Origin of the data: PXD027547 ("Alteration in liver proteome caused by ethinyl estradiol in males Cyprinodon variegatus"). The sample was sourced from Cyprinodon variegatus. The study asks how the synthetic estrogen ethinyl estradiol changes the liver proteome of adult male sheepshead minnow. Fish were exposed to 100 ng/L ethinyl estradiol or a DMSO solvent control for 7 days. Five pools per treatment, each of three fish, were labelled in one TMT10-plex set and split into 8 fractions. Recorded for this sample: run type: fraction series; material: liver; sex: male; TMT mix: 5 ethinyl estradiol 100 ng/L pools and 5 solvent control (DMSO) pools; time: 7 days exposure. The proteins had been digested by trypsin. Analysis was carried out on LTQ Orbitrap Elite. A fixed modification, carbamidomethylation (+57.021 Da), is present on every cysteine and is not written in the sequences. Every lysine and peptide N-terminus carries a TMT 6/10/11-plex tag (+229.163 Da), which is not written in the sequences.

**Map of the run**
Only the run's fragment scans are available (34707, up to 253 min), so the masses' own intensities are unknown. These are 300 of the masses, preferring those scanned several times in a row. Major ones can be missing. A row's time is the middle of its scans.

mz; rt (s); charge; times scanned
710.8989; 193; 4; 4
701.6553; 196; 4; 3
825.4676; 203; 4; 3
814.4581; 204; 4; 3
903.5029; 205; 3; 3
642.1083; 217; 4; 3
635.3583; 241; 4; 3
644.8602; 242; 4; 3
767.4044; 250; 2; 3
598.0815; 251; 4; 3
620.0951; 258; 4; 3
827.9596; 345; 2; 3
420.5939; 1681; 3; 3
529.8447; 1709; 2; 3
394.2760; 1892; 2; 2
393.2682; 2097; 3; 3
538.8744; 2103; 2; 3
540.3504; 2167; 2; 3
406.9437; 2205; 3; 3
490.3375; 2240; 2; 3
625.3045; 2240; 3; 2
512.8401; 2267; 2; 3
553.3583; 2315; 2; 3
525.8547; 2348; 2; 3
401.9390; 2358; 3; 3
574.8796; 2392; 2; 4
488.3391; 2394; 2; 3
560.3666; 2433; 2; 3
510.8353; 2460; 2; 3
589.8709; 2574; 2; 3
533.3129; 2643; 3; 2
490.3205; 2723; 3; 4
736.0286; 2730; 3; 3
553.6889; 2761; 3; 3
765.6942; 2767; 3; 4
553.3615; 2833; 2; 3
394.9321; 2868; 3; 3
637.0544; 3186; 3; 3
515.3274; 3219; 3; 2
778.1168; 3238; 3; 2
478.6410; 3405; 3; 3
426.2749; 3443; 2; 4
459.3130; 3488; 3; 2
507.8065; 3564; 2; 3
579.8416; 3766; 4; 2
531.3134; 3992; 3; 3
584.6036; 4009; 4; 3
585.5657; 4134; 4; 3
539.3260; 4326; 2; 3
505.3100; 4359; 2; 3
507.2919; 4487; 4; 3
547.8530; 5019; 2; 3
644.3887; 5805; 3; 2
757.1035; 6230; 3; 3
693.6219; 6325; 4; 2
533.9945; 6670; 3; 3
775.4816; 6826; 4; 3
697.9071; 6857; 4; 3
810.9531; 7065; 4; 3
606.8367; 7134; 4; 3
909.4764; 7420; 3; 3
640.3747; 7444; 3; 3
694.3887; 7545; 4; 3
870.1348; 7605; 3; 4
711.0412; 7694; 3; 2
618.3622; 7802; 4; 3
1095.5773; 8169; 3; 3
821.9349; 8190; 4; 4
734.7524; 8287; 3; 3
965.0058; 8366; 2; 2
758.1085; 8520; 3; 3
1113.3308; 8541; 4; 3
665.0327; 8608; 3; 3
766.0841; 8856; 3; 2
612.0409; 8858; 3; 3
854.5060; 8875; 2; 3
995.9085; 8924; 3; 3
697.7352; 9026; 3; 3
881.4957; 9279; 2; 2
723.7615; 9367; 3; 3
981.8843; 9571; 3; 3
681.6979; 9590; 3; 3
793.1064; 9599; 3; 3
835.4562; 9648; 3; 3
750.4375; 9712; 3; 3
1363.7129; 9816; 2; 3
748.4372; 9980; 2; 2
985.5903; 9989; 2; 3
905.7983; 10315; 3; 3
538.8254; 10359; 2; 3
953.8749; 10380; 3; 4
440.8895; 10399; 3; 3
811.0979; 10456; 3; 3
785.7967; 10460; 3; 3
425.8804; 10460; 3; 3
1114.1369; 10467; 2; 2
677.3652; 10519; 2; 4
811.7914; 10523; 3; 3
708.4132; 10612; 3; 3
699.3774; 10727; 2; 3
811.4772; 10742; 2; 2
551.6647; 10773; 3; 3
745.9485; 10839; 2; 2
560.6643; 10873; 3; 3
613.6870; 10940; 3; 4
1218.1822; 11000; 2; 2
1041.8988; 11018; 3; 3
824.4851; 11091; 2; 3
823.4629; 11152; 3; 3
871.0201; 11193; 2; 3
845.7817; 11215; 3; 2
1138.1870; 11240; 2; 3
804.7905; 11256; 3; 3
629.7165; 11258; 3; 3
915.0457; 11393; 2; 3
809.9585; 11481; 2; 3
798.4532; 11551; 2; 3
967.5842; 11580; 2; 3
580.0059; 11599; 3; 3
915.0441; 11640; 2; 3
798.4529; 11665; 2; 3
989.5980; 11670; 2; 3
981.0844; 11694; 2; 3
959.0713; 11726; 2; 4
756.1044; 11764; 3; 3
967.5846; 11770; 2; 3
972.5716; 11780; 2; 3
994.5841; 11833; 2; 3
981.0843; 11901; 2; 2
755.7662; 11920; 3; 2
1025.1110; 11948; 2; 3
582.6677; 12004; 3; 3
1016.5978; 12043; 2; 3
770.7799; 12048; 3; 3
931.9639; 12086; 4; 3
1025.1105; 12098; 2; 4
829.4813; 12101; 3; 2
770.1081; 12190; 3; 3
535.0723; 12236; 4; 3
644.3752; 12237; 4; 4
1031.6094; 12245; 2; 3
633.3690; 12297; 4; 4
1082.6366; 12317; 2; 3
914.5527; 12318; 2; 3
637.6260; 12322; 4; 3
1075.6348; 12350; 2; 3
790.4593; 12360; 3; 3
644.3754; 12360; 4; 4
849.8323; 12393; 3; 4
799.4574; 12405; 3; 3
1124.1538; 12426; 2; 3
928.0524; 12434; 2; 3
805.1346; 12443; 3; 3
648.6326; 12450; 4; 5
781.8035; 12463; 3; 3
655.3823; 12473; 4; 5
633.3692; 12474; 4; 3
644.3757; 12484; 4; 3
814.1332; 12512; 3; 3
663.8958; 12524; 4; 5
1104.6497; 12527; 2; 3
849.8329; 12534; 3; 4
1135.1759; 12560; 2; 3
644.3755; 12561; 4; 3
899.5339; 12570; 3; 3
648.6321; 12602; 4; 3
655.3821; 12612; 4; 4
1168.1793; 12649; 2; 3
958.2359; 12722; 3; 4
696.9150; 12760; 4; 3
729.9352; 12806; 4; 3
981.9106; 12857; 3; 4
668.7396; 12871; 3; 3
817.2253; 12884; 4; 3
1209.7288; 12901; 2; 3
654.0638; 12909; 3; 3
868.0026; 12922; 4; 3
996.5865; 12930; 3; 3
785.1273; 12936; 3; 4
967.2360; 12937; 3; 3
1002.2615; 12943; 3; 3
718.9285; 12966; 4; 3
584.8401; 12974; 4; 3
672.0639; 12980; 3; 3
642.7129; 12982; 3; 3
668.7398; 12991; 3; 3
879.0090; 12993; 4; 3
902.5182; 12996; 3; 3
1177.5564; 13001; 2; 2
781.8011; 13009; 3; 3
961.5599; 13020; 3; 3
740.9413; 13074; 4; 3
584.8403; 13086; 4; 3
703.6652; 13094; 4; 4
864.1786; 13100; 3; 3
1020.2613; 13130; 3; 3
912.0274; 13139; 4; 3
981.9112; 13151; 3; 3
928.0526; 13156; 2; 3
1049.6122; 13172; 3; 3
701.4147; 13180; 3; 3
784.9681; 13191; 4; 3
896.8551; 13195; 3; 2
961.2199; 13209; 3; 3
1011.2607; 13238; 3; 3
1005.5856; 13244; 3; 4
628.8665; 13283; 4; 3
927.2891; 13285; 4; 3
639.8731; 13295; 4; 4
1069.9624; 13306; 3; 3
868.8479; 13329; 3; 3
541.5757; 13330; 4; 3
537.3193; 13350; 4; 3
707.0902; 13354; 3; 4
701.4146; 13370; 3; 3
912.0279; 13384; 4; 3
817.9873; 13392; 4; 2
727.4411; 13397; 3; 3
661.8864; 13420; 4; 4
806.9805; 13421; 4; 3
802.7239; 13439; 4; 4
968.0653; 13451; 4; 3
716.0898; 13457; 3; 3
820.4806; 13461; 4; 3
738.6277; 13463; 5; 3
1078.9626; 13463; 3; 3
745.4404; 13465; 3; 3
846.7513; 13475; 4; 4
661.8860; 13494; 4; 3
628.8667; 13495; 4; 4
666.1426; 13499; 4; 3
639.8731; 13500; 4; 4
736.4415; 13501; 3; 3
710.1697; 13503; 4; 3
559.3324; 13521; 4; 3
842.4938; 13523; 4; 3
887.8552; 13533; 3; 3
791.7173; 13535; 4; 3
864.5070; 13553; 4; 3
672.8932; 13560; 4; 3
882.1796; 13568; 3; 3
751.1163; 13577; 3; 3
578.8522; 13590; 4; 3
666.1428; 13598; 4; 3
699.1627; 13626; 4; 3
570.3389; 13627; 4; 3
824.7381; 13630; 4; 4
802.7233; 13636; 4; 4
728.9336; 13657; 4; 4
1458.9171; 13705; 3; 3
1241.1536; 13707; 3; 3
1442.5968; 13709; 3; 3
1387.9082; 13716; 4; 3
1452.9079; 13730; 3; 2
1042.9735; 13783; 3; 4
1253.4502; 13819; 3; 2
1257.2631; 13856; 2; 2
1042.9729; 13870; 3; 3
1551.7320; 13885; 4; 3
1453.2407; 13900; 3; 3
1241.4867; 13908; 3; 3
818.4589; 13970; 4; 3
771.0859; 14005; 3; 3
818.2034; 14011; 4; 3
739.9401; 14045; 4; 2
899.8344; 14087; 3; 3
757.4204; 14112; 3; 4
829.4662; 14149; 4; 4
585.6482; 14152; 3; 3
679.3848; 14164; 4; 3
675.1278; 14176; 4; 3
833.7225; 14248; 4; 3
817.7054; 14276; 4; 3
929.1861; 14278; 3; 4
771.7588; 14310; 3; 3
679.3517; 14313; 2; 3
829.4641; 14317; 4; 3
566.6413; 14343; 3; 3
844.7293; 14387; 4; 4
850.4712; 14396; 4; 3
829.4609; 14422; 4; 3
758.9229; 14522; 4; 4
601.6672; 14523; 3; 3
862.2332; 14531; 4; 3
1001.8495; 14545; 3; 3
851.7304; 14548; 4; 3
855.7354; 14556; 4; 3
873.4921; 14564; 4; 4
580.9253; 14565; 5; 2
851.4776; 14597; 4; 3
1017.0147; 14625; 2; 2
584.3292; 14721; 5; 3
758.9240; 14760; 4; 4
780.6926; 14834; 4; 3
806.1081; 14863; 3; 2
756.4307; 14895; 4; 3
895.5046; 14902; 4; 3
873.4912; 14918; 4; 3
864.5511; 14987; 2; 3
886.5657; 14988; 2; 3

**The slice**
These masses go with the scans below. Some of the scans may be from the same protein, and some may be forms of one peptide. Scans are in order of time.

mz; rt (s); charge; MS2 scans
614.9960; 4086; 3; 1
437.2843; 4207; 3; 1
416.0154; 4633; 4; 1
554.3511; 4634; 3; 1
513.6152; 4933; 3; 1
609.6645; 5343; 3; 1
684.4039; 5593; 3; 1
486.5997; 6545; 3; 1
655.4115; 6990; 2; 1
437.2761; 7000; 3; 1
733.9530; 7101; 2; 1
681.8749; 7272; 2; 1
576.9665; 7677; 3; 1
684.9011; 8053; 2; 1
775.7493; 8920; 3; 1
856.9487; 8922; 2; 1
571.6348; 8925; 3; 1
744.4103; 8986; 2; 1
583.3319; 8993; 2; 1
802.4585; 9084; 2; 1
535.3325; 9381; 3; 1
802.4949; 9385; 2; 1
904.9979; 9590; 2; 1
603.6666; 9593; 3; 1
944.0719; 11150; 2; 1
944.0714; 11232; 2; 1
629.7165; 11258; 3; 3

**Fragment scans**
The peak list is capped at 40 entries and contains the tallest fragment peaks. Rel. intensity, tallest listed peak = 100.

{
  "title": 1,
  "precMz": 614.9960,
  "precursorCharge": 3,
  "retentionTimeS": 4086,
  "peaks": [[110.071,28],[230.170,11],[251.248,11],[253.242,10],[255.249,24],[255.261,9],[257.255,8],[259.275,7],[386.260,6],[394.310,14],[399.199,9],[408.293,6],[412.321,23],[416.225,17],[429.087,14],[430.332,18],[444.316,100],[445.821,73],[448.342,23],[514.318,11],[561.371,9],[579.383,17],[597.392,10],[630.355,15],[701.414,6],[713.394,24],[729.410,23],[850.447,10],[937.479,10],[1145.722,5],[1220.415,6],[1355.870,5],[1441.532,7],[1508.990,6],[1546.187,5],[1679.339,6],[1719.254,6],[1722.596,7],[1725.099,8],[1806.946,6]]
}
Matched peaks: 110.071 Imm-H, 713.394 y7-CH4SO, 729.410 b5, 416.225 y4, 630.355 y6, 230.170 whole tag, 514.318 b3, 850.447 y8-CH4SO, 937.479 y9-CH4SO, 399.199 y4-NH3, 701.414 a5, 386.260 b2
Possible sequences:
1) VGQTNISHM(+15.99)LTPSGR, strong, 90%
Source protein: Dimethylglycine dehydrogenase, mitochondrial (A0A3Q2CYX2)

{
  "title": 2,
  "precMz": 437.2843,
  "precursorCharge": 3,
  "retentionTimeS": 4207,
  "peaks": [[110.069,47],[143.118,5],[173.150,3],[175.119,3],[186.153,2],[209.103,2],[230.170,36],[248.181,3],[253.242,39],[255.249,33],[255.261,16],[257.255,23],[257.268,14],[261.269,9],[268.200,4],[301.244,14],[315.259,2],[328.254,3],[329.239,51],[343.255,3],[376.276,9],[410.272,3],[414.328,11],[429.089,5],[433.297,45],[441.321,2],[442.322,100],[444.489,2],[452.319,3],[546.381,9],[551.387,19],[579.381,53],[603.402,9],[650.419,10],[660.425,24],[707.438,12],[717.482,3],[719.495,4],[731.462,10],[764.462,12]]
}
Matched peaks: 442.322 b2, 579.381 b3, 329.239 b1, 110.069 Imm-H, 433.297 y2, 230.170 whole tag, 660.425 y5, 551.387 a3, 301.244 a1, 707.438 b5, 764.462 b6, 414.328 a2, 731.462 y6, 650.419 b4, 376.276 y1, 546.381 y3, 603.402 y4, 209.103 internal-HA
Possible sequences:
1) VIHAGGIGK, very strong, 99%
Source protein: Dimethylglycine dehydrogenase, mitochondrial (A0A3Q2CYX2)

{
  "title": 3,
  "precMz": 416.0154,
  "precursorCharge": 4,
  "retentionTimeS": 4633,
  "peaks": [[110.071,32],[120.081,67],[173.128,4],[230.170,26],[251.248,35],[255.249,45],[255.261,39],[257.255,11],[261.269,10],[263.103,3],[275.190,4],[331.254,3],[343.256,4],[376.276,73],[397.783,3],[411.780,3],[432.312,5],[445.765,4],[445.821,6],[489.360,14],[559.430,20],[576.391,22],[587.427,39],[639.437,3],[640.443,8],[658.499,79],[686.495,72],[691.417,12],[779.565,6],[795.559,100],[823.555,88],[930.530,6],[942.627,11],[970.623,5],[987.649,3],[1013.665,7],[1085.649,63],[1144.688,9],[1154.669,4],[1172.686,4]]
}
Matched peaks: 795.559 a3, 823.555 b3, 658.499 a2, 376.276 y1, 686.495 b2, 120.081 Imm-F, 1085.649 b5, 587.427 b1, 110.071 Imm-H, 230.170 whole tag, 576.391 y3, 559.430 a1, 489.360 y2, 691.417 y4, 942.627 a4, 1144.688 a6, 970.623 b4, 275.190 b3(3+), 1172.686 b6, 1154.669 b6-H2O, 263.103 internal-FD
Possible sequences:
1) KVHFDSIK, very strong, 99%
Source protein: Dimethylglycine dehydrogenase, mitochondrial (A0A3Q2CYX2)

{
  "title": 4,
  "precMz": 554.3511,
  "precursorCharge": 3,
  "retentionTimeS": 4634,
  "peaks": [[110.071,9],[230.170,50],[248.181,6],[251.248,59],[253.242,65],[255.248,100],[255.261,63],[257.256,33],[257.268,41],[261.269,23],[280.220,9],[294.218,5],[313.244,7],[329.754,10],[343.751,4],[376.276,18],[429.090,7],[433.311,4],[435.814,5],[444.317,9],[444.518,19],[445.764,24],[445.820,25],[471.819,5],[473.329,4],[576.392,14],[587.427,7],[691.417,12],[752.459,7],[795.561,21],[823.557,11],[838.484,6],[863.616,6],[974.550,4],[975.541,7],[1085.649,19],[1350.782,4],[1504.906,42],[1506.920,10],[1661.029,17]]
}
The same neutral mass as scan 3, at another charge and at about the same time. The peaks in common include that scan's b1, b3, b5, y1, y3 and y4.
Matched peaks: 230.170 whole tag, 795.561 a3, 1085.649 b5, 376.276 y1, 1661.029 prec, 576.392 y3, 691.417 y4, 823.557 b3, 110.071 Imm-H, 587.427 b1, 975.541 y6, 838.484 y5, 294.218 b1(2+), 343.751 b2(2+)
Possible sequences:
1) KVHFDSIK, very strong, 99%
Source protein: Dimethylglycine dehydrogenase, mitochondrial (A0A3Q2CYX2)

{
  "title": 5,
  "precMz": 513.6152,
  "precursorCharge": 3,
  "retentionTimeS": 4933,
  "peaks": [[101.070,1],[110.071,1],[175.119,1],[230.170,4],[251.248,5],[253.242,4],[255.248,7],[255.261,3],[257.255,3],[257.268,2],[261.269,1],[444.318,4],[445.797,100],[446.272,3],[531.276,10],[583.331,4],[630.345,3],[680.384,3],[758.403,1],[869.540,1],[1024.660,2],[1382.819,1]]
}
Matched peaks: 531.276 b2, 230.170 whole tag, 583.331 y5, 680.384 y6, 630.345 b3, 446.272 y4, 175.119 y1, 110.071 Imm-H, 101.070 Imm-Q, 758.403 b4
Possible sequences:
1) WDVQTPHGTIR, very strong, 99%
Source protein: Dimethylglycine dehydrogenase, mitochondrial (A0A3Q2CYX2)

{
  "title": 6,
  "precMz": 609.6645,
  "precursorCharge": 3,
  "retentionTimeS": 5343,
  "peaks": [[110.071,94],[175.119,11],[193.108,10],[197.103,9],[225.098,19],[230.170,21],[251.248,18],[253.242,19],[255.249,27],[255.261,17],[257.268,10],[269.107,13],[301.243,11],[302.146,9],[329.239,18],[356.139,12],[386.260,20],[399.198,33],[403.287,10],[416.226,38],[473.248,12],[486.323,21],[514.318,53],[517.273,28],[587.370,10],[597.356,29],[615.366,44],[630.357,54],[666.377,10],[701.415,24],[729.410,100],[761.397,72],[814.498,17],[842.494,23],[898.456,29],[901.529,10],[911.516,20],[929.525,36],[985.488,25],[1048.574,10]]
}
Compared with scan 1, this peptide measures about 15.99 Da lighter. Recurring here: scan 1's b2, b3, b5, y4 and y6.
Matched peaks: 729.410 b5, 110.071 Imm-H, 761.397 y7, 630.357 y6, 514.318 b3, 615.366 b4, 416.226 y4, 929.525 b7, 399.198 y4-NH3, 597.356 b4-H2O, 898.456 y8, 517.273 y5, 985.488 y9, 701.415 a5, 842.494 b6, 486.323 a3, 230.170 whole tag, 386.260 b2, 911.516 b7-H2O, 225.098 internal-SH, 329.239 b1, 814.498 a6, 269.107 internal-HM, 356.139 internal-SHM, 301.243 a1, 175.119 y1, 587.370 a4, 901.529 a7, 1048.574 b8-H2O, 197.103 internal-SH-CO, 302.146 y3-NH3
Possible sequences:
1) VGQTNISHMLTPSGR, very strong, 99%
Source protein: Dimethylglycine dehydrogenase, mitochondrial (A0A3Q2CYX2)

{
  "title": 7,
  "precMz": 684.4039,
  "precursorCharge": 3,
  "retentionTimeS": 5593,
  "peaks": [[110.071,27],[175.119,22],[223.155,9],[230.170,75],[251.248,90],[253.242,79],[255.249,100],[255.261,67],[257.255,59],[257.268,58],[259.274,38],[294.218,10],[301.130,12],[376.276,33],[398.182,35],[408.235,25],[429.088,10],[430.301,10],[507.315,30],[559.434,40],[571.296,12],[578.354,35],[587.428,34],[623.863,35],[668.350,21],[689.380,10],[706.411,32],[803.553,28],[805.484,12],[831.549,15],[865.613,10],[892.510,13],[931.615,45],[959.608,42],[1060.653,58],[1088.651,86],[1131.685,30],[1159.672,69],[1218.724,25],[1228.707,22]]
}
Matched peaks: 1088.651 b5, 230.170 whole tag, 1060.653 a5, 931.615 a4, 959.608 b4, 559.434 a1, 623.863 b7(2+), 578.354 y3, 587.428 b1, 376.276 y1, 706.411 y4, 507.315 y2, 803.553 a3, 1228.707 b7-H2O, 831.549 b3, 892.510 y6, 805.484 y5, 689.380 y4-NH3, 294.218 b1(2+)
Possible sequences:
1) KPFQEASVQAMK, very strong, 99%
Source protein: Transcription factor A, mitochondrial (A0A3Q2FPI3)

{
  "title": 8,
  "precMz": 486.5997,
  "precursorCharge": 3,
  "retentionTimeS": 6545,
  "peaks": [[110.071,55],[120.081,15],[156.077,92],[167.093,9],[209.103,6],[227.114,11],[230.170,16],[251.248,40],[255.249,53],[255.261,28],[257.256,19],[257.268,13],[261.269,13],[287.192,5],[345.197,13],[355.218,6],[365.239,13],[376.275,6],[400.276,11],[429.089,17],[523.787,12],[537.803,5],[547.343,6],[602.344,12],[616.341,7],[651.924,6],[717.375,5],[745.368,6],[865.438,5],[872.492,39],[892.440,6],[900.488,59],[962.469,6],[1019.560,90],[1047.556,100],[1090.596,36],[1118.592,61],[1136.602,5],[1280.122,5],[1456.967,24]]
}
Matched peaks: no assignments
Possible sequences: no peptide assigned

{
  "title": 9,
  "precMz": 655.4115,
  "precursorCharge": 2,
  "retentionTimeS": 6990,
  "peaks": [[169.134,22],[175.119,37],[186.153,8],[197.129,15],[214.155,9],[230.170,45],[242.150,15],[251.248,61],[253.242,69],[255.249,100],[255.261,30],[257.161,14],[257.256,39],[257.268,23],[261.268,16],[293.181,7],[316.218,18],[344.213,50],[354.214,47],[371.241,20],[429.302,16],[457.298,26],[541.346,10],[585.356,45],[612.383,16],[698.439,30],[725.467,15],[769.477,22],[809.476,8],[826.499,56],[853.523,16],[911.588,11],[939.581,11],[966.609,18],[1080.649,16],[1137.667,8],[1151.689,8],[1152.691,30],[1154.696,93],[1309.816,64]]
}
Matched peaks: 1309.816 prec, 826.499 b6, 344.213 b1, 354.214 y3-NH3, 585.356 b3, 230.170 whole tag, 175.119 y1, 698.439 b4, 457.298 b2, 769.477 b5, 169.134 internal-PV-CO, 371.241 y3, 316.218 a1, 966.609 y9, 429.302 a2, 612.383 y6, 853.523 y8, 242.150 internal-IQ, 725.467 y7, 197.129 internal-PV, 257.161 y2-NH3, 939.581 b7, 911.588 a7, 541.346 y5, 214.155 internal-IQ-CO, 809.476 b6-NH3
Possible sequences:
1) NIQLAGLPVR, very strong, 99%
Source protein: Dimethylglycine dehydrogenase, mitochondrial (A0A3Q2CYX2)

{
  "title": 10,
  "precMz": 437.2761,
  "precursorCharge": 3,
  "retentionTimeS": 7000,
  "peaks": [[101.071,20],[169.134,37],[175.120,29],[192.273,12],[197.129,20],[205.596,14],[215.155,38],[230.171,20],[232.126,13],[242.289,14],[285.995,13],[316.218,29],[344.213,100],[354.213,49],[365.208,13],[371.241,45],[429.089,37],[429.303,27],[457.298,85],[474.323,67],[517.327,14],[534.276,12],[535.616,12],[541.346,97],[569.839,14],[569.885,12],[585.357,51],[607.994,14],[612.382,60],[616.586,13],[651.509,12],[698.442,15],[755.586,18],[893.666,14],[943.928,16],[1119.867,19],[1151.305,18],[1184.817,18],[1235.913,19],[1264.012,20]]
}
Same neutral mass as scan 9, in a different charge state and at about the same time. Shared peaks include that scan's b1, b2, b3, b4, y1, y3, y5 and y6.
Matched peaks: 344.213 b1, 541.346 y5, 457.298 b2, 612.382 y6, 585.357 b3, 354.213 y3-NH3, 371.241 y3, 169.134 internal-PV-CO, 175.120 y1, 316.218 a1, 429.303 a2, 230.171 whole tag, 197.129 internal-PV, 101.071 Imm-Q, 698.442 b4
Possible sequences:
1) NIQLAGLPVR, very strong, 99%
Source protein: Dimethylglycine dehydrogenase, mitochondrial (A0A3Q2CYX2)

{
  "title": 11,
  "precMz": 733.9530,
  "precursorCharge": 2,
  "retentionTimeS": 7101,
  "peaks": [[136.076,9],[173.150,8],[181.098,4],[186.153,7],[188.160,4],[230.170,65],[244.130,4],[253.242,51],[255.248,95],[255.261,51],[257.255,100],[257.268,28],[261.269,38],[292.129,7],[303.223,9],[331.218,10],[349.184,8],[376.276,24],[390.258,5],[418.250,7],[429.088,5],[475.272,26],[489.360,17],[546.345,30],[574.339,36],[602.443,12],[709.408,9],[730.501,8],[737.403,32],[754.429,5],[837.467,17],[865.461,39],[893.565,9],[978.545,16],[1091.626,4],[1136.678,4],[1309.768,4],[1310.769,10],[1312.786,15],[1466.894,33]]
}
Matched peaks: 230.170 whole tag, 865.461 b6, 574.339 b4, 1466.894 prec, 737.403 b5, 546.345 a4, 475.272 b3, 376.276 y1, 837.467 a6, 489.360 y2, 978.545 b7, 602.443 y3, 331.218 b1, 709.408 a5, 893.565 y5, 136.076 Imm-Y, 303.223 a1, 730.501 y4, 418.250 b2, 390.258 a2, 1136.678 y8, 1091.626 b8, 244.130 internal-SGV
Possible sequences:
1) TSGVYQLLK, very strong, 99%
Source protein: Dimethylglycine dehydrogenase, mitochondrial (A0A3Q2CYX2)

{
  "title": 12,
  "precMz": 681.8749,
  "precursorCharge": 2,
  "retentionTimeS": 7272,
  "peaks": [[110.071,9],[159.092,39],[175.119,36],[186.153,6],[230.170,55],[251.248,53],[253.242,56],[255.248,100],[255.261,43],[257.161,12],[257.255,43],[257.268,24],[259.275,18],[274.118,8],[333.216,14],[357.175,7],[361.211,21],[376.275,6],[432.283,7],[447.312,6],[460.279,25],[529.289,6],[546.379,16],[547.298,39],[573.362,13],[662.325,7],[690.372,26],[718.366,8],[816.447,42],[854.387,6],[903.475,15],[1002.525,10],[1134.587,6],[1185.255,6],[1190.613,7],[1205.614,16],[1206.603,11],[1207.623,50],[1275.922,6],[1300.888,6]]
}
Matched peaks: 230.170 whole tag, 816.447 b5, 159.092 Imm-W, 547.298 y4, 175.119 y1, 460.279 b2, 361.211 b1, 903.475 b6, 333.216 a1, 573.362 b3, 257.161 y2-NH3, 1002.525 y8, 432.283 a2, 662.325 y5, 357.175 internal-LQD, 529.289 y4-H2O
Possible sequences:
1) MVLQDSWVR, very strong, 99%
Source protein: Dimethylglycine dehydrogenase, mitochondrial (A0A3Q2CYX2)

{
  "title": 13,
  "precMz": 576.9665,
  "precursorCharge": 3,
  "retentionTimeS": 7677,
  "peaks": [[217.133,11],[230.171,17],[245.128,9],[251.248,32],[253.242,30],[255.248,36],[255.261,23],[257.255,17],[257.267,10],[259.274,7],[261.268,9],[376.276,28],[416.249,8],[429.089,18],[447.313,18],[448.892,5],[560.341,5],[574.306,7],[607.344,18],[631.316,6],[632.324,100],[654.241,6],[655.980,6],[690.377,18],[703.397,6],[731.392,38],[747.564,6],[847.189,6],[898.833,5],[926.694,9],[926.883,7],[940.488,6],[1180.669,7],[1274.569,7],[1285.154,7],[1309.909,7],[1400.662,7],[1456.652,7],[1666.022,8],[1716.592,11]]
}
Matched peaks: 632.324 b3, 731.392 b4, 376.276 y1, 607.344 y3, 447.313 y2, 690.377 y4-CH4SO, 230.171 whole tag, 416.249 b1, 703.397 a4
Possible sequences:
1) WTDVPFM(+15.99)CAK, very strong, 99%
Source protein: Dimethylglycine dehydrogenase, mitochondrial (A0A3Q2CYX2)

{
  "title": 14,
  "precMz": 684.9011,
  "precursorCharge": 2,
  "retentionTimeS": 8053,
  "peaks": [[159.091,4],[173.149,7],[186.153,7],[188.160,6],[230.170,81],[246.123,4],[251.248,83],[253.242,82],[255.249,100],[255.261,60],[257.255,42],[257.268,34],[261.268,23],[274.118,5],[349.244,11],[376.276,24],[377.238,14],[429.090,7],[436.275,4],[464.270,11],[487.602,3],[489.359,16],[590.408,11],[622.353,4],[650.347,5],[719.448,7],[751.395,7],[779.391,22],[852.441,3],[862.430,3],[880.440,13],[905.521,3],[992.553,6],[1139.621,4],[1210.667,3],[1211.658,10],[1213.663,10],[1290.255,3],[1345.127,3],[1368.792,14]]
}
Matched peaks: 230.170 whole tag, 376.276 y1, 779.391 b4, 489.359 y2, 377.238 b1, 1368.792 prec, 880.440 b5, 590.408 y3, 464.270 b2, 349.244 a1, 719.448 y4, 751.395 a4, 992.553 y6, 650.347 b3, 436.275 a2, 622.353 a3, 159.091 Imm-W, 862.430 b5-H2O, 905.521 y5, 852.441 a5
Possible sequences:
1) FSWETLK, very strong, 99%
Source protein: Glutathione reductase (A0A3Q2DLQ3)

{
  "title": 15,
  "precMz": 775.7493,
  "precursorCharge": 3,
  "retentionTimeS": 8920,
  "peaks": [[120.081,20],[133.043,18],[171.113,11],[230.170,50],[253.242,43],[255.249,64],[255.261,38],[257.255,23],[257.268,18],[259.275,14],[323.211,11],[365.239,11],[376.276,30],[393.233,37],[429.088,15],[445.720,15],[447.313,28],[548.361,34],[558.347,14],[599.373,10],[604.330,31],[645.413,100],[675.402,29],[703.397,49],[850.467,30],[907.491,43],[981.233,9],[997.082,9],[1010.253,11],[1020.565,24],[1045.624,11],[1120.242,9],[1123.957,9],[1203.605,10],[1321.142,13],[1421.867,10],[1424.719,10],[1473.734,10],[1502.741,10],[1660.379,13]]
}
Matched peaks: 645.413 y4, 230.170 whole tag, 703.397 b4, 907.491 b6, 393.233 b1, 548.361 y3, 604.330 b3, 376.276 y1, 850.467 b5, 675.402 a4, 447.313 y2, 1020.565 b7, 120.081 Imm-F, 133.043 Imm-C(cam), 171.113 internal-GI, 323.211 y4(2+), 365.239 a1
Possible sequences:
1) YPNVFGIGDCTNLPTAK, very strong, 99%
Source protein: Sulfide:quinone oxidoreductase, mitochondrial (A0A3Q2CNB5)

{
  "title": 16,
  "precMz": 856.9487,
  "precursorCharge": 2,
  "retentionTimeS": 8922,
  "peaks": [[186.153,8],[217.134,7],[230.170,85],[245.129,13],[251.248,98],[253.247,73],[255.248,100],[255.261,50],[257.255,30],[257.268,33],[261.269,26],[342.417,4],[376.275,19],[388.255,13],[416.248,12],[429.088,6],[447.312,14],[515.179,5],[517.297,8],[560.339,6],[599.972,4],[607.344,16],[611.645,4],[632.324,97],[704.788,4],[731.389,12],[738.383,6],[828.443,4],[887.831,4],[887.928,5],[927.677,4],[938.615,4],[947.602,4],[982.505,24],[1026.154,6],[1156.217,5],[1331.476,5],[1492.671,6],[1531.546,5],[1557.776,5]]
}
Compared with scan 13, this peptide measures about 15.99 Da lighter. Recurring here: scan 13's b1, b3, b4, y1, y2 and y3.
Matched peaks: 632.324 b3, 230.170 whole tag, 982.505 y6, 376.275 y1, 607.344 y3, 447.312 y2, 388.255 a1, 731.389 b4, 416.248 b1, 517.297 b2, 738.383 y4, 828.443 b5
Possible sequences:
1) WTDVPFMCAK, very strong, 99%
Source protein: Dimethylglycine dehydrogenase, mitochondrial (A0A3Q2CYX2)

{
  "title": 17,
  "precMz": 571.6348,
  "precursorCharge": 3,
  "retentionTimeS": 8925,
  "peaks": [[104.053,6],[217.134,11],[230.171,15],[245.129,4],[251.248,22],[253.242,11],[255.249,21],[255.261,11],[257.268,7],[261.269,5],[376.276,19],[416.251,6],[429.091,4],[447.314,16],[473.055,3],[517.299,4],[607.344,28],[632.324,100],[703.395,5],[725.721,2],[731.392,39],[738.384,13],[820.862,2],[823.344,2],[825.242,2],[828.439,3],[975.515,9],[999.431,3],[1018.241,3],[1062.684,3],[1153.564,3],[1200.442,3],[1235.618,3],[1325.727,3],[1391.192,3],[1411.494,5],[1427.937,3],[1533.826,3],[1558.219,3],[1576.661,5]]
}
Same neutral mass as scan 16, in a different charge state and at about the same time. The peaks in common include scan 16's b2, b3, b4, b5, y1, y2, y3 and y4.
Matched peaks: 632.324 b3, 731.392 b4, 607.344 y3, 376.276 y1, 447.314 y2, 230.171 whole tag, 738.384 y4, 217.134 internal-PF-CO, 975.515 b6, 104.053 Imm-M, 416.251 b1, 703.395 a4, 245.129 internal-PF, 517.299 b2, 828.439 b5
Possible sequences:
1) WTDVPFMCAK, very strong, 99%
Source protein: Dimethylglycine dehydrogenase, mitochondrial (A0A3Q2CYX2)

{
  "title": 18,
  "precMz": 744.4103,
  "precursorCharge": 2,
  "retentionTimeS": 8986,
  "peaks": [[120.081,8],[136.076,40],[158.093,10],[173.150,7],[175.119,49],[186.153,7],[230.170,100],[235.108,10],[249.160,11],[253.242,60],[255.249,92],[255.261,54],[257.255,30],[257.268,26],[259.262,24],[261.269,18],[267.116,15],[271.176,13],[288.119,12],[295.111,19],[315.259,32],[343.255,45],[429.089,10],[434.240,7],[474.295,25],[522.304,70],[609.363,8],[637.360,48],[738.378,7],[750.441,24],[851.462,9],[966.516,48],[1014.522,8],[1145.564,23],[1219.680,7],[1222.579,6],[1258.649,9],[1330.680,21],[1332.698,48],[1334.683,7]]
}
Matched peaks: 230.170 whole tag, 522.304 y4, 175.119 y1, 637.360 b3, 966.516 b6, 343.255 b1, 136.076 Imm-Y, 315.259 a1, 474.295 b2, 750.441 b4, 1145.564 y9, 295.111 internal-MY, 267.116 internal-MY-CO, 271.176 y2-NH3, 288.119 internal-TDA, 235.108 internal-AY, 158.093 y1-NH3, 851.462 y7, 1014.522 y8, 609.363 a3, 434.240 y3-NH3, 738.378 y6
Possible sequences:
1) IMYLTDAYLR, very strong, 99%
Source protein: Sulfide:quinone oxidoreductase, mitochondrial (A0A3Q2CNB5)

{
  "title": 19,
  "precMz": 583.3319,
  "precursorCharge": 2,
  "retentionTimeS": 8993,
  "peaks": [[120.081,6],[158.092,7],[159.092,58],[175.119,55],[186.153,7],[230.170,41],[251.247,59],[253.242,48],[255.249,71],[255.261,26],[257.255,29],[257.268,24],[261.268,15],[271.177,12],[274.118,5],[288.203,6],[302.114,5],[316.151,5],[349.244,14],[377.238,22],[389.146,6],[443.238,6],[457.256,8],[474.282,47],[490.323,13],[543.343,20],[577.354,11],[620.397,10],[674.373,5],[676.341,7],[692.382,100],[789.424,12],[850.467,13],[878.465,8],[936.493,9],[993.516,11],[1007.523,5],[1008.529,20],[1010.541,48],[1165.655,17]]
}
Matched peaks: 692.382 b4, 159.092 Imm-W, 175.119 y1, 474.282 y3, 230.170 whole tag, 377.238 b1, 1165.655 prec, 349.244 a1, 850.467 a5, 490.323 b2, 271.177 y2-NH3, 789.424 y6, 577.354 b3, 878.465 b5, 457.256 y3-NH3, 158.092 y1-NH3, 676.341 y5, 120.081 Imm-F, 389.146 internal-SDW, 288.203 y2, 316.151 internal-LSD, 302.114 internal-DW, 274.118 internal-DW-CO, 674.373 b4-H2O
Possible sequences:
1) FLSDWIR, very strong, 99%
Source protein: Dimethylglycine dehydrogenase, mitochondrial (A0A3Q2CYX2)

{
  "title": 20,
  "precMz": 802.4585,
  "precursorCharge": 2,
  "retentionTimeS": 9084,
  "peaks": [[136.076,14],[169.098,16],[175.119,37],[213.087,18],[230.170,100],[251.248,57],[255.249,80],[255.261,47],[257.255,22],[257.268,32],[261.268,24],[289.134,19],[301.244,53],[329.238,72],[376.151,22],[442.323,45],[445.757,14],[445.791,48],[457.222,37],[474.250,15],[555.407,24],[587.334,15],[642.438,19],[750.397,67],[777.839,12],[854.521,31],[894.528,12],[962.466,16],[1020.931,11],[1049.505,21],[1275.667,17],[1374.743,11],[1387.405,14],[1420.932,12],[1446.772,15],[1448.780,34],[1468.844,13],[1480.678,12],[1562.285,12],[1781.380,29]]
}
Matched peaks: 230.170 whole tag, 329.238 b1, 750.397 y6, 301.244 a1, 442.323 b2, 175.119 y1, 457.222 y4-NH3, 854.521 b6, 555.407 b3, 376.151 internal-PDY, 1049.505 y9, 642.438 b4, 289.134 y2-NH3, 213.087 internal-PD, 1275.667 y11, 169.098 internal-PA, 474.250 y4, 587.334 y5, 136.076 Imm-Y
Possible sequences:
1) VLLSPDYLPAMR, very strong, 99%
Source protein: HECT, UBA and WWE domain containing E3 ubiquitin protein ligase 1 (A0A3Q2GRE3)

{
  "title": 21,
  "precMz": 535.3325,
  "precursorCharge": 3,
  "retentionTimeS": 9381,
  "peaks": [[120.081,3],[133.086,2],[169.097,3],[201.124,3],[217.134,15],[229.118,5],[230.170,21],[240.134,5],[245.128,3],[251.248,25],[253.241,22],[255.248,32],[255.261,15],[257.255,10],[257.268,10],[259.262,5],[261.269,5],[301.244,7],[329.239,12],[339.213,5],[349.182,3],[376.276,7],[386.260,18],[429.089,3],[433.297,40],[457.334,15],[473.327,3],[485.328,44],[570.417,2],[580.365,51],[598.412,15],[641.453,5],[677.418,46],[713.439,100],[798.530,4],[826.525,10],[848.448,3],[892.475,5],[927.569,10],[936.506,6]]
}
Matched peaks: 713.439 b5, 580.365 y3, 677.418 y4, 485.328 b3, 433.297 y2, 230.170 whole tag, 386.260 b2, 598.412 b4, 457.334 a3, 217.134 internal-PF-CO, 329.239 b1, 927.569 b7, 826.525 b6, 376.276 y1, 301.244 a1, 339.213 y4(2+), 229.118 internal-ID, 798.530 a6, 201.124 internal-ID-CO, 120.081 Imm-F, 245.128 internal-PF, 570.417 a4
Possible sequences:
1) VGVIDLTPFGK, very strong, 99%
Source protein: Dimethylglycine dehydrogenase, mitochondrial (A0A3Q2CYX2)

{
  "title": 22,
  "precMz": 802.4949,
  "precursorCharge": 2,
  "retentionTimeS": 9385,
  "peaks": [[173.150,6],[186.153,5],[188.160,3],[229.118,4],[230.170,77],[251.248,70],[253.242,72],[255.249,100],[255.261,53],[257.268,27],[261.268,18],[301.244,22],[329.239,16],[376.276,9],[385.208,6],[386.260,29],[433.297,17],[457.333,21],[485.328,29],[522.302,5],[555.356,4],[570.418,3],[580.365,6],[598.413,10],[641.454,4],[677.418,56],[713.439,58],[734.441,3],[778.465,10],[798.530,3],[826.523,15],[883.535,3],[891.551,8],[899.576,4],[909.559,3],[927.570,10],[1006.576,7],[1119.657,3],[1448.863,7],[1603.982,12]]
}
The same neutral mass as scan 21, in a different charge state and at about the same time. Recurring here: scan 21's b4, b5, b6, b7, y1, y2, y3 and y4.
Matched peaks: 230.170 whole tag, 713.439 b5, 677.418 y4, 386.260 b2, 485.328 b3, 301.244 a1, 457.333 a3, 433.297 y2, 329.239 b1, 826.523 b6, 1603.982 prec, 778.465 y5, 927.570 b7, 598.413 b4, 376.276 y1, 891.551 y6, 1006.576 y7, 580.365 y3, 385.208 internal-GVID, 899.576 a7, 229.118 internal-ID, 1119.657 y8, 909.559 b7-H2O, 798.530 a6, 570.418 a4
Possible sequences:
1) VGVIDLTPFGK, very strong, 99%
Source protein: Dimethylglycine dehydrogenase, mitochondrial (A0A3Q2CYX2)

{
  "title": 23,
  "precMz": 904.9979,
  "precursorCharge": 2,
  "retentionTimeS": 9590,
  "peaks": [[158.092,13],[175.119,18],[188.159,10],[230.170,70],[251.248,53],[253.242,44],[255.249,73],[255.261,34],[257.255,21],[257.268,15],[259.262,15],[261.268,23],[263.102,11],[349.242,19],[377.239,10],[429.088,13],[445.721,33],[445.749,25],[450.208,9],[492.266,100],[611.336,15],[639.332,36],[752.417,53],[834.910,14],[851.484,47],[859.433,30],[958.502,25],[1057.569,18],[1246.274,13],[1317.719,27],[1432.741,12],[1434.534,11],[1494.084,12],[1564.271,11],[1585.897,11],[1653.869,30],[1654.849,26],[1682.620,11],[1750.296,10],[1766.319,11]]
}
Matched peaks: 492.266 b2, 230.170 whole tag, 752.417 b4, 851.484 b5, 639.332 b3, 859.433 y11, 1317.719 y15, 958.502 y12, 349.242 a1, 1057.569 y13, 175.119 y1, 611.336 a3, 158.092 y1-NH3, 1432.741 y16, 263.102 internal-DF, 377.239 b1
Possible sequences:
1) FDFLVVGGGSGGLAGAR, strong, 90%
Source protein: Glutathione reductase (A0A3Q2DLQ3)

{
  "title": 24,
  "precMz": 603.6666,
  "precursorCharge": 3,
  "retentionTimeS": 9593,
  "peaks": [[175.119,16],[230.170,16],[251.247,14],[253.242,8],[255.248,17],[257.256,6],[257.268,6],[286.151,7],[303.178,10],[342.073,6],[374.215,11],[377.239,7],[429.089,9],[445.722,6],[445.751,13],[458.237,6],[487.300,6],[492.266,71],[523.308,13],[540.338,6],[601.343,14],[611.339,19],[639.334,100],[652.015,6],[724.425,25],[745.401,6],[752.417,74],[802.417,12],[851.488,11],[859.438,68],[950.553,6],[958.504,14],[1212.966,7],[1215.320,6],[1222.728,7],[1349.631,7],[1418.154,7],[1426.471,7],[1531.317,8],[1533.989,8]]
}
The same neutral mass as scan 23, at another charge and at about the same time. Recurring here: scan 23's b1, b2, b3, b4, b5, y1, y11 and y12.
Matched peaks: 639.334 b3, 752.417 b4, 492.266 b2, 859.438 y11, 724.425 a4, 611.339 a3, 230.170 whole tag, 175.119 y1, 601.343 y7, 958.504 y12, 802.417 y10, 851.488 b5, 374.215 y4, 303.178 y3, 377.239 b1, 286.151 y3-NH3, 487.300 y5, 745.401 y9, 950.553 b6
Possible sequences:
1) FDFLVVGGGSGGLAGAR, very strong, 99%
Source protein: Glutathione reductase (A0A3Q2DLQ3)

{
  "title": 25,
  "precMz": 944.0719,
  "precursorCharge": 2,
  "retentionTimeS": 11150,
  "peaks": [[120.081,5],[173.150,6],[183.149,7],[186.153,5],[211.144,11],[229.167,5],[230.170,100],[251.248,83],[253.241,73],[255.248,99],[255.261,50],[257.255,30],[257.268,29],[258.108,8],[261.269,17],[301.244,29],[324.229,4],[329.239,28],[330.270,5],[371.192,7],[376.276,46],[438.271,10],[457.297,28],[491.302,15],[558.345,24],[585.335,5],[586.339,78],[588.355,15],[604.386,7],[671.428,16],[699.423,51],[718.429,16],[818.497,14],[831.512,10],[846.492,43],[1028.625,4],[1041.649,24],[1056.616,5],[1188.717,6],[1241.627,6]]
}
Matched peaks: 230.170 whole tag, 586.339 b3, 699.423 b4, 376.276 y1, 846.492 b5, 301.244 a1, 457.297 b2, 329.239 b1, 558.345 a3, 1041.649 y7, 718.429 y4, 671.428 a4, 491.302 y2, 818.497 a5, 211.144 internal-PL, 438.271 internal-PLLN, 831.512 y5, 258.108 internal-QE, 183.149 internal-PL-CO, 604.386 y3, 371.192 internal-QEL, 1188.717 y8, 120.081 Imm-F, 324.229 internal-PLL
Possible sequences:
1) VQELFPLLNIDK, very strong, 99%
Source protein: Dimethylglycine dehydrogenase, mitochondrial (A0A3Q2CYX2)

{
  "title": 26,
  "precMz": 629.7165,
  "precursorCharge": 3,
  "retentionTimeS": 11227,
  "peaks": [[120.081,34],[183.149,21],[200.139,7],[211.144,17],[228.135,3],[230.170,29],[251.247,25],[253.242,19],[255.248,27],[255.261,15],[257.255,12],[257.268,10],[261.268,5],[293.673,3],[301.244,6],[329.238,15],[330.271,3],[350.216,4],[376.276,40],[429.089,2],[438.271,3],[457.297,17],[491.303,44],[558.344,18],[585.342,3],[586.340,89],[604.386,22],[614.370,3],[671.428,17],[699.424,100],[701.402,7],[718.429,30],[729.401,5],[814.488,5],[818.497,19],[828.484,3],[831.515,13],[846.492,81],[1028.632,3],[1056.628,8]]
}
Same neutral mass as scan 25, in a different charge state. Shared peaks include scan 25's b3, b4, b5, y1, y2, y3, y4 and y5.
Matched peaks: 699.424 b4, 586.340 b3, 846.492 b5, 491.303 y2, 376.276 y1, 120.081 Imm-F, 718.429 y4, 230.170 whole tag, 604.386 y3, 183.149 internal-PL-CO, 818.497 a5, 558.344 a3, 671.428 a4, 457.297 b2, 211.144 internal-PL, 329.238 b1, 831.515 y5, 1056.628 b7, 200.139 internal-LN-CO, 701.402 y4-NH3, 301.244 a1, 814.488 y5-NH3, 438.271 internal-PLLN, 228.135 internal-LN, 1028.632 a7, 828.484 b5-H2O
Possible sequences:
1) VQELFPLLNIDK, very strong, 99%
Source protein: Dimethylglycine dehydrogenase, mitochondrial (A0A3Q2CYX2)

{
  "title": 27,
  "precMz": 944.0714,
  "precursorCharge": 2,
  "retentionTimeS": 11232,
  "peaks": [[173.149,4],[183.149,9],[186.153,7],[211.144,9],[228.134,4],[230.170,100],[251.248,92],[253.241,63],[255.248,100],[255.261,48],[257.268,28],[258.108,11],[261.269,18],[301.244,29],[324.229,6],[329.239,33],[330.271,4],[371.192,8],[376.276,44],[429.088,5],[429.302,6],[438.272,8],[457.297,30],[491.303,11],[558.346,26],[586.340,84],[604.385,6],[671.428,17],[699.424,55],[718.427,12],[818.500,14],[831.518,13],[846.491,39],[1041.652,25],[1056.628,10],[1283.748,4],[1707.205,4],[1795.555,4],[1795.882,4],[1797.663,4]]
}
The same neutral mass as scan 26, in a different charge state and at about the same time. Recurring here: scan 26's b4, b5, b7, y1, y2, y3, y4 and y5.
Matched peaks: 230.170 whole tag, 586.340 b3, 699.424 b4, 376.276 y1, 846.491 b5, 329.239 b1, 457.297 b2, 301.244 a1, 558.346 a3, 1041.652 y7, 671.428 a4, 818.500 a5, 831.518 y5, 718.427 y4, 491.303 y2, 258.108 internal-QE, 1056.628 b7, 211.144 internal-PL, 183.149 internal-PL-CO, 438.272 internal-PLLN, 371.192 internal-QEL, 604.385 y3, 324.229 internal-PLL, 429.302 a2, 228.134 internal-LN, 1283.748 b9
Possible sequences:
1) VQELFPLLNIDK, very strong, 99%
Source protein: Dimethylglycine dehydrogenase, mitochondrial (A0A3Q2CYX2)

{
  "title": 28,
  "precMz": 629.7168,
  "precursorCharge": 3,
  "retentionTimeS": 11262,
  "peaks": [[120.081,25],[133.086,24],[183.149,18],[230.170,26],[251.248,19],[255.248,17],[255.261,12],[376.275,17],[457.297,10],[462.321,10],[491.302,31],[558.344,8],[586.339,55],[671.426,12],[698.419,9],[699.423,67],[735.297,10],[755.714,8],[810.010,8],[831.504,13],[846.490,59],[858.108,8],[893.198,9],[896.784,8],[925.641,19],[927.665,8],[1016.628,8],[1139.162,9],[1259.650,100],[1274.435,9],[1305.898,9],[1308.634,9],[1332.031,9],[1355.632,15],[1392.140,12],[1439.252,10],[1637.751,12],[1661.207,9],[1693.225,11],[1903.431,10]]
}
The same neutral mass as scan 27, in a different charge state. The peaks in common include scan 27's b2, b3, b4, b5, y1, y2 and y5.
Matched peaks: 699.423 b4, 846.490 b5, 586.339 b3, 491.302 y2, 230.170 whole tag, 120.081 Imm-F, 376.275 y1, 831.504 y5, 671.426 a4, 457.297 b2, 558.344 a3
Possible sequences:
1) VQELFPLLNIDK, very strong, 99%
Source protein: Dimethylglycine dehydrogenase, mitochondrial (A0A3Q2CYX2)

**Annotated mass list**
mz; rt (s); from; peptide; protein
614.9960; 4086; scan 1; VGQTNISHM(+15.99)LTPSGR; Dimethylglycine dehydrogenase, mitochondrial (A0A3Q2CYX2)
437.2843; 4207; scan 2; VIHAGGIGK; Dimethylglycine dehydrogenase, mitochondrial (A0A3Q2CYX2)
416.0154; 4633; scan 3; KVHFDSIK; Dimethylglycine dehydrogenase, mitochondrial (A0A3Q2CYX2)
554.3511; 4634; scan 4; KVHFDSIK; Dimethylglycine dehydrogenase, mitochondrial (A0A3Q2CYX2)
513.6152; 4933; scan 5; WDVQTPHGTIR; Dimethylglycine dehydrogenase, mitochondrial (A0A3Q2CYX2)
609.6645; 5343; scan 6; VGQTNISHMLTPSGR; Dimethylglycine dehydrogenase, mitochondrial (A0A3Q2CYX2)
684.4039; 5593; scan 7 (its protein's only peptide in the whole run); KPFQEASVQAMK; Transcription factor A, mitochondrial (A0A3Q2FPI3) (rests on one peptide)
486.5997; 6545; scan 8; unassigned; -
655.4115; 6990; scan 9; NIQLAGLPVR; Dimethylglycine dehydrogenase, mitochondrial (A0A3Q2CYX2)
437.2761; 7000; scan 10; NIQLAGLPVR; Dimethylglycine dehydrogenase, mitochondrial (A0A3Q2CYX2)
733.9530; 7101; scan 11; TSGVYQLLK; Dimethylglycine dehydrogenase, mitochondrial (A0A3Q2CYX2)
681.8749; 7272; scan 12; MVLQDSWVR; Dimethylglycine dehydrogenase, mitochondrial (A0A3Q2CYX2)
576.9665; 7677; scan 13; WTDVPFM(+15.99)CAK; Dimethylglycine dehydrogenase, mitochondrial (A0A3Q2CYX2)
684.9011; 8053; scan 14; FSWETLK; Glutathione reductase (A0A3Q2DLQ3)
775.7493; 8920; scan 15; YPNVFGIGDCTNLPTAK; Sulfide:quinone oxidoreductase, mitochondrial (A0A3Q2CNB5)
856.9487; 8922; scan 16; WTDVPFMCAK; Dimethylglycine dehydrogenase, mitochondrial (A0A3Q2CYX2)
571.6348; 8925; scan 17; WTDVPFMCAK; Dimethylglycine dehydrogenase, mitochondrial (A0A3Q2CYX2)
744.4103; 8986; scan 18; IMYLTDAYLR; Sulfide:quinone oxidoreductase, mitochondrial (A0A3Q2CNB5)
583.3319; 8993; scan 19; FLSDWIR; Dimethylglycine dehydrogenase, mitochondrial (A0A3Q2CYX2)
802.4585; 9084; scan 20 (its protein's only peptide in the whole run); VLLSPDYLPAMR; HECT, UBA and WWE domain containing E3 ubiquitin protein ligase 1 (A0A3Q2GRE3) (rests on one peptide)
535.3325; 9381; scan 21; VGVIDLTPFGK; Dimethylglycine dehydrogenase, mitochondrial (A0A3Q2CYX2)
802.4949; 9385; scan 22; VGVIDLTPFGK; Dimethylglycine dehydrogenase, mitochondrial (A0A3Q2CYX2)
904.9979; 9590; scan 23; FDFLVVGGGSGGLAGAR; Glutathione reductase (A0A3Q2DLQ3)
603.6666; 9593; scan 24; FDFLVVGGGSGGLAGAR; Glutathione reductase (A0A3Q2DLQ3)
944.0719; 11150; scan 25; VQELFPLLNIDK; Dimethylglycine dehydrogenase, mitochondrial (A0A3Q2CYX2)
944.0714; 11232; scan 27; VQELFPLLNIDK; Dimethylglycine dehydrogenase, mitochondrial (A0A3Q2CYX2)
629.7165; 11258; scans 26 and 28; VQELFPLLNIDK; Dimethylglycine dehydrogenase, mitochondrial (A0A3Q2CYX2)

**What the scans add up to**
- Scans 1, 2, 3, 4, 5, 6, 9, 10, 11, 12, 13, 16, 17, 19, 21, 22, 25, 26, 27 and 28: 11 peptides of Dimethylglycine dehydrogenase, mitochondrial (A0A3Q2CYX2). These scans cover residues 112-119, 174-185, 235-245, 323-331, 406-421, 440-449, 476-484, 534-544, 567-581 and 666-675 of its 870 residues.
- Scans 14, 23 and 24: 2 peptides of Glutathione reductase (A0A3Q2DLQ3). These scans cover residues 31-47 and 104-110 of its 489 residues.
- Scans 15 and 18: 2 peptides of Sulfide:quinone oxidoreductase, mitochondrial (A0A3Q2CNB5). These scans cover residues 196-205 and 316-332 of its 438 residues.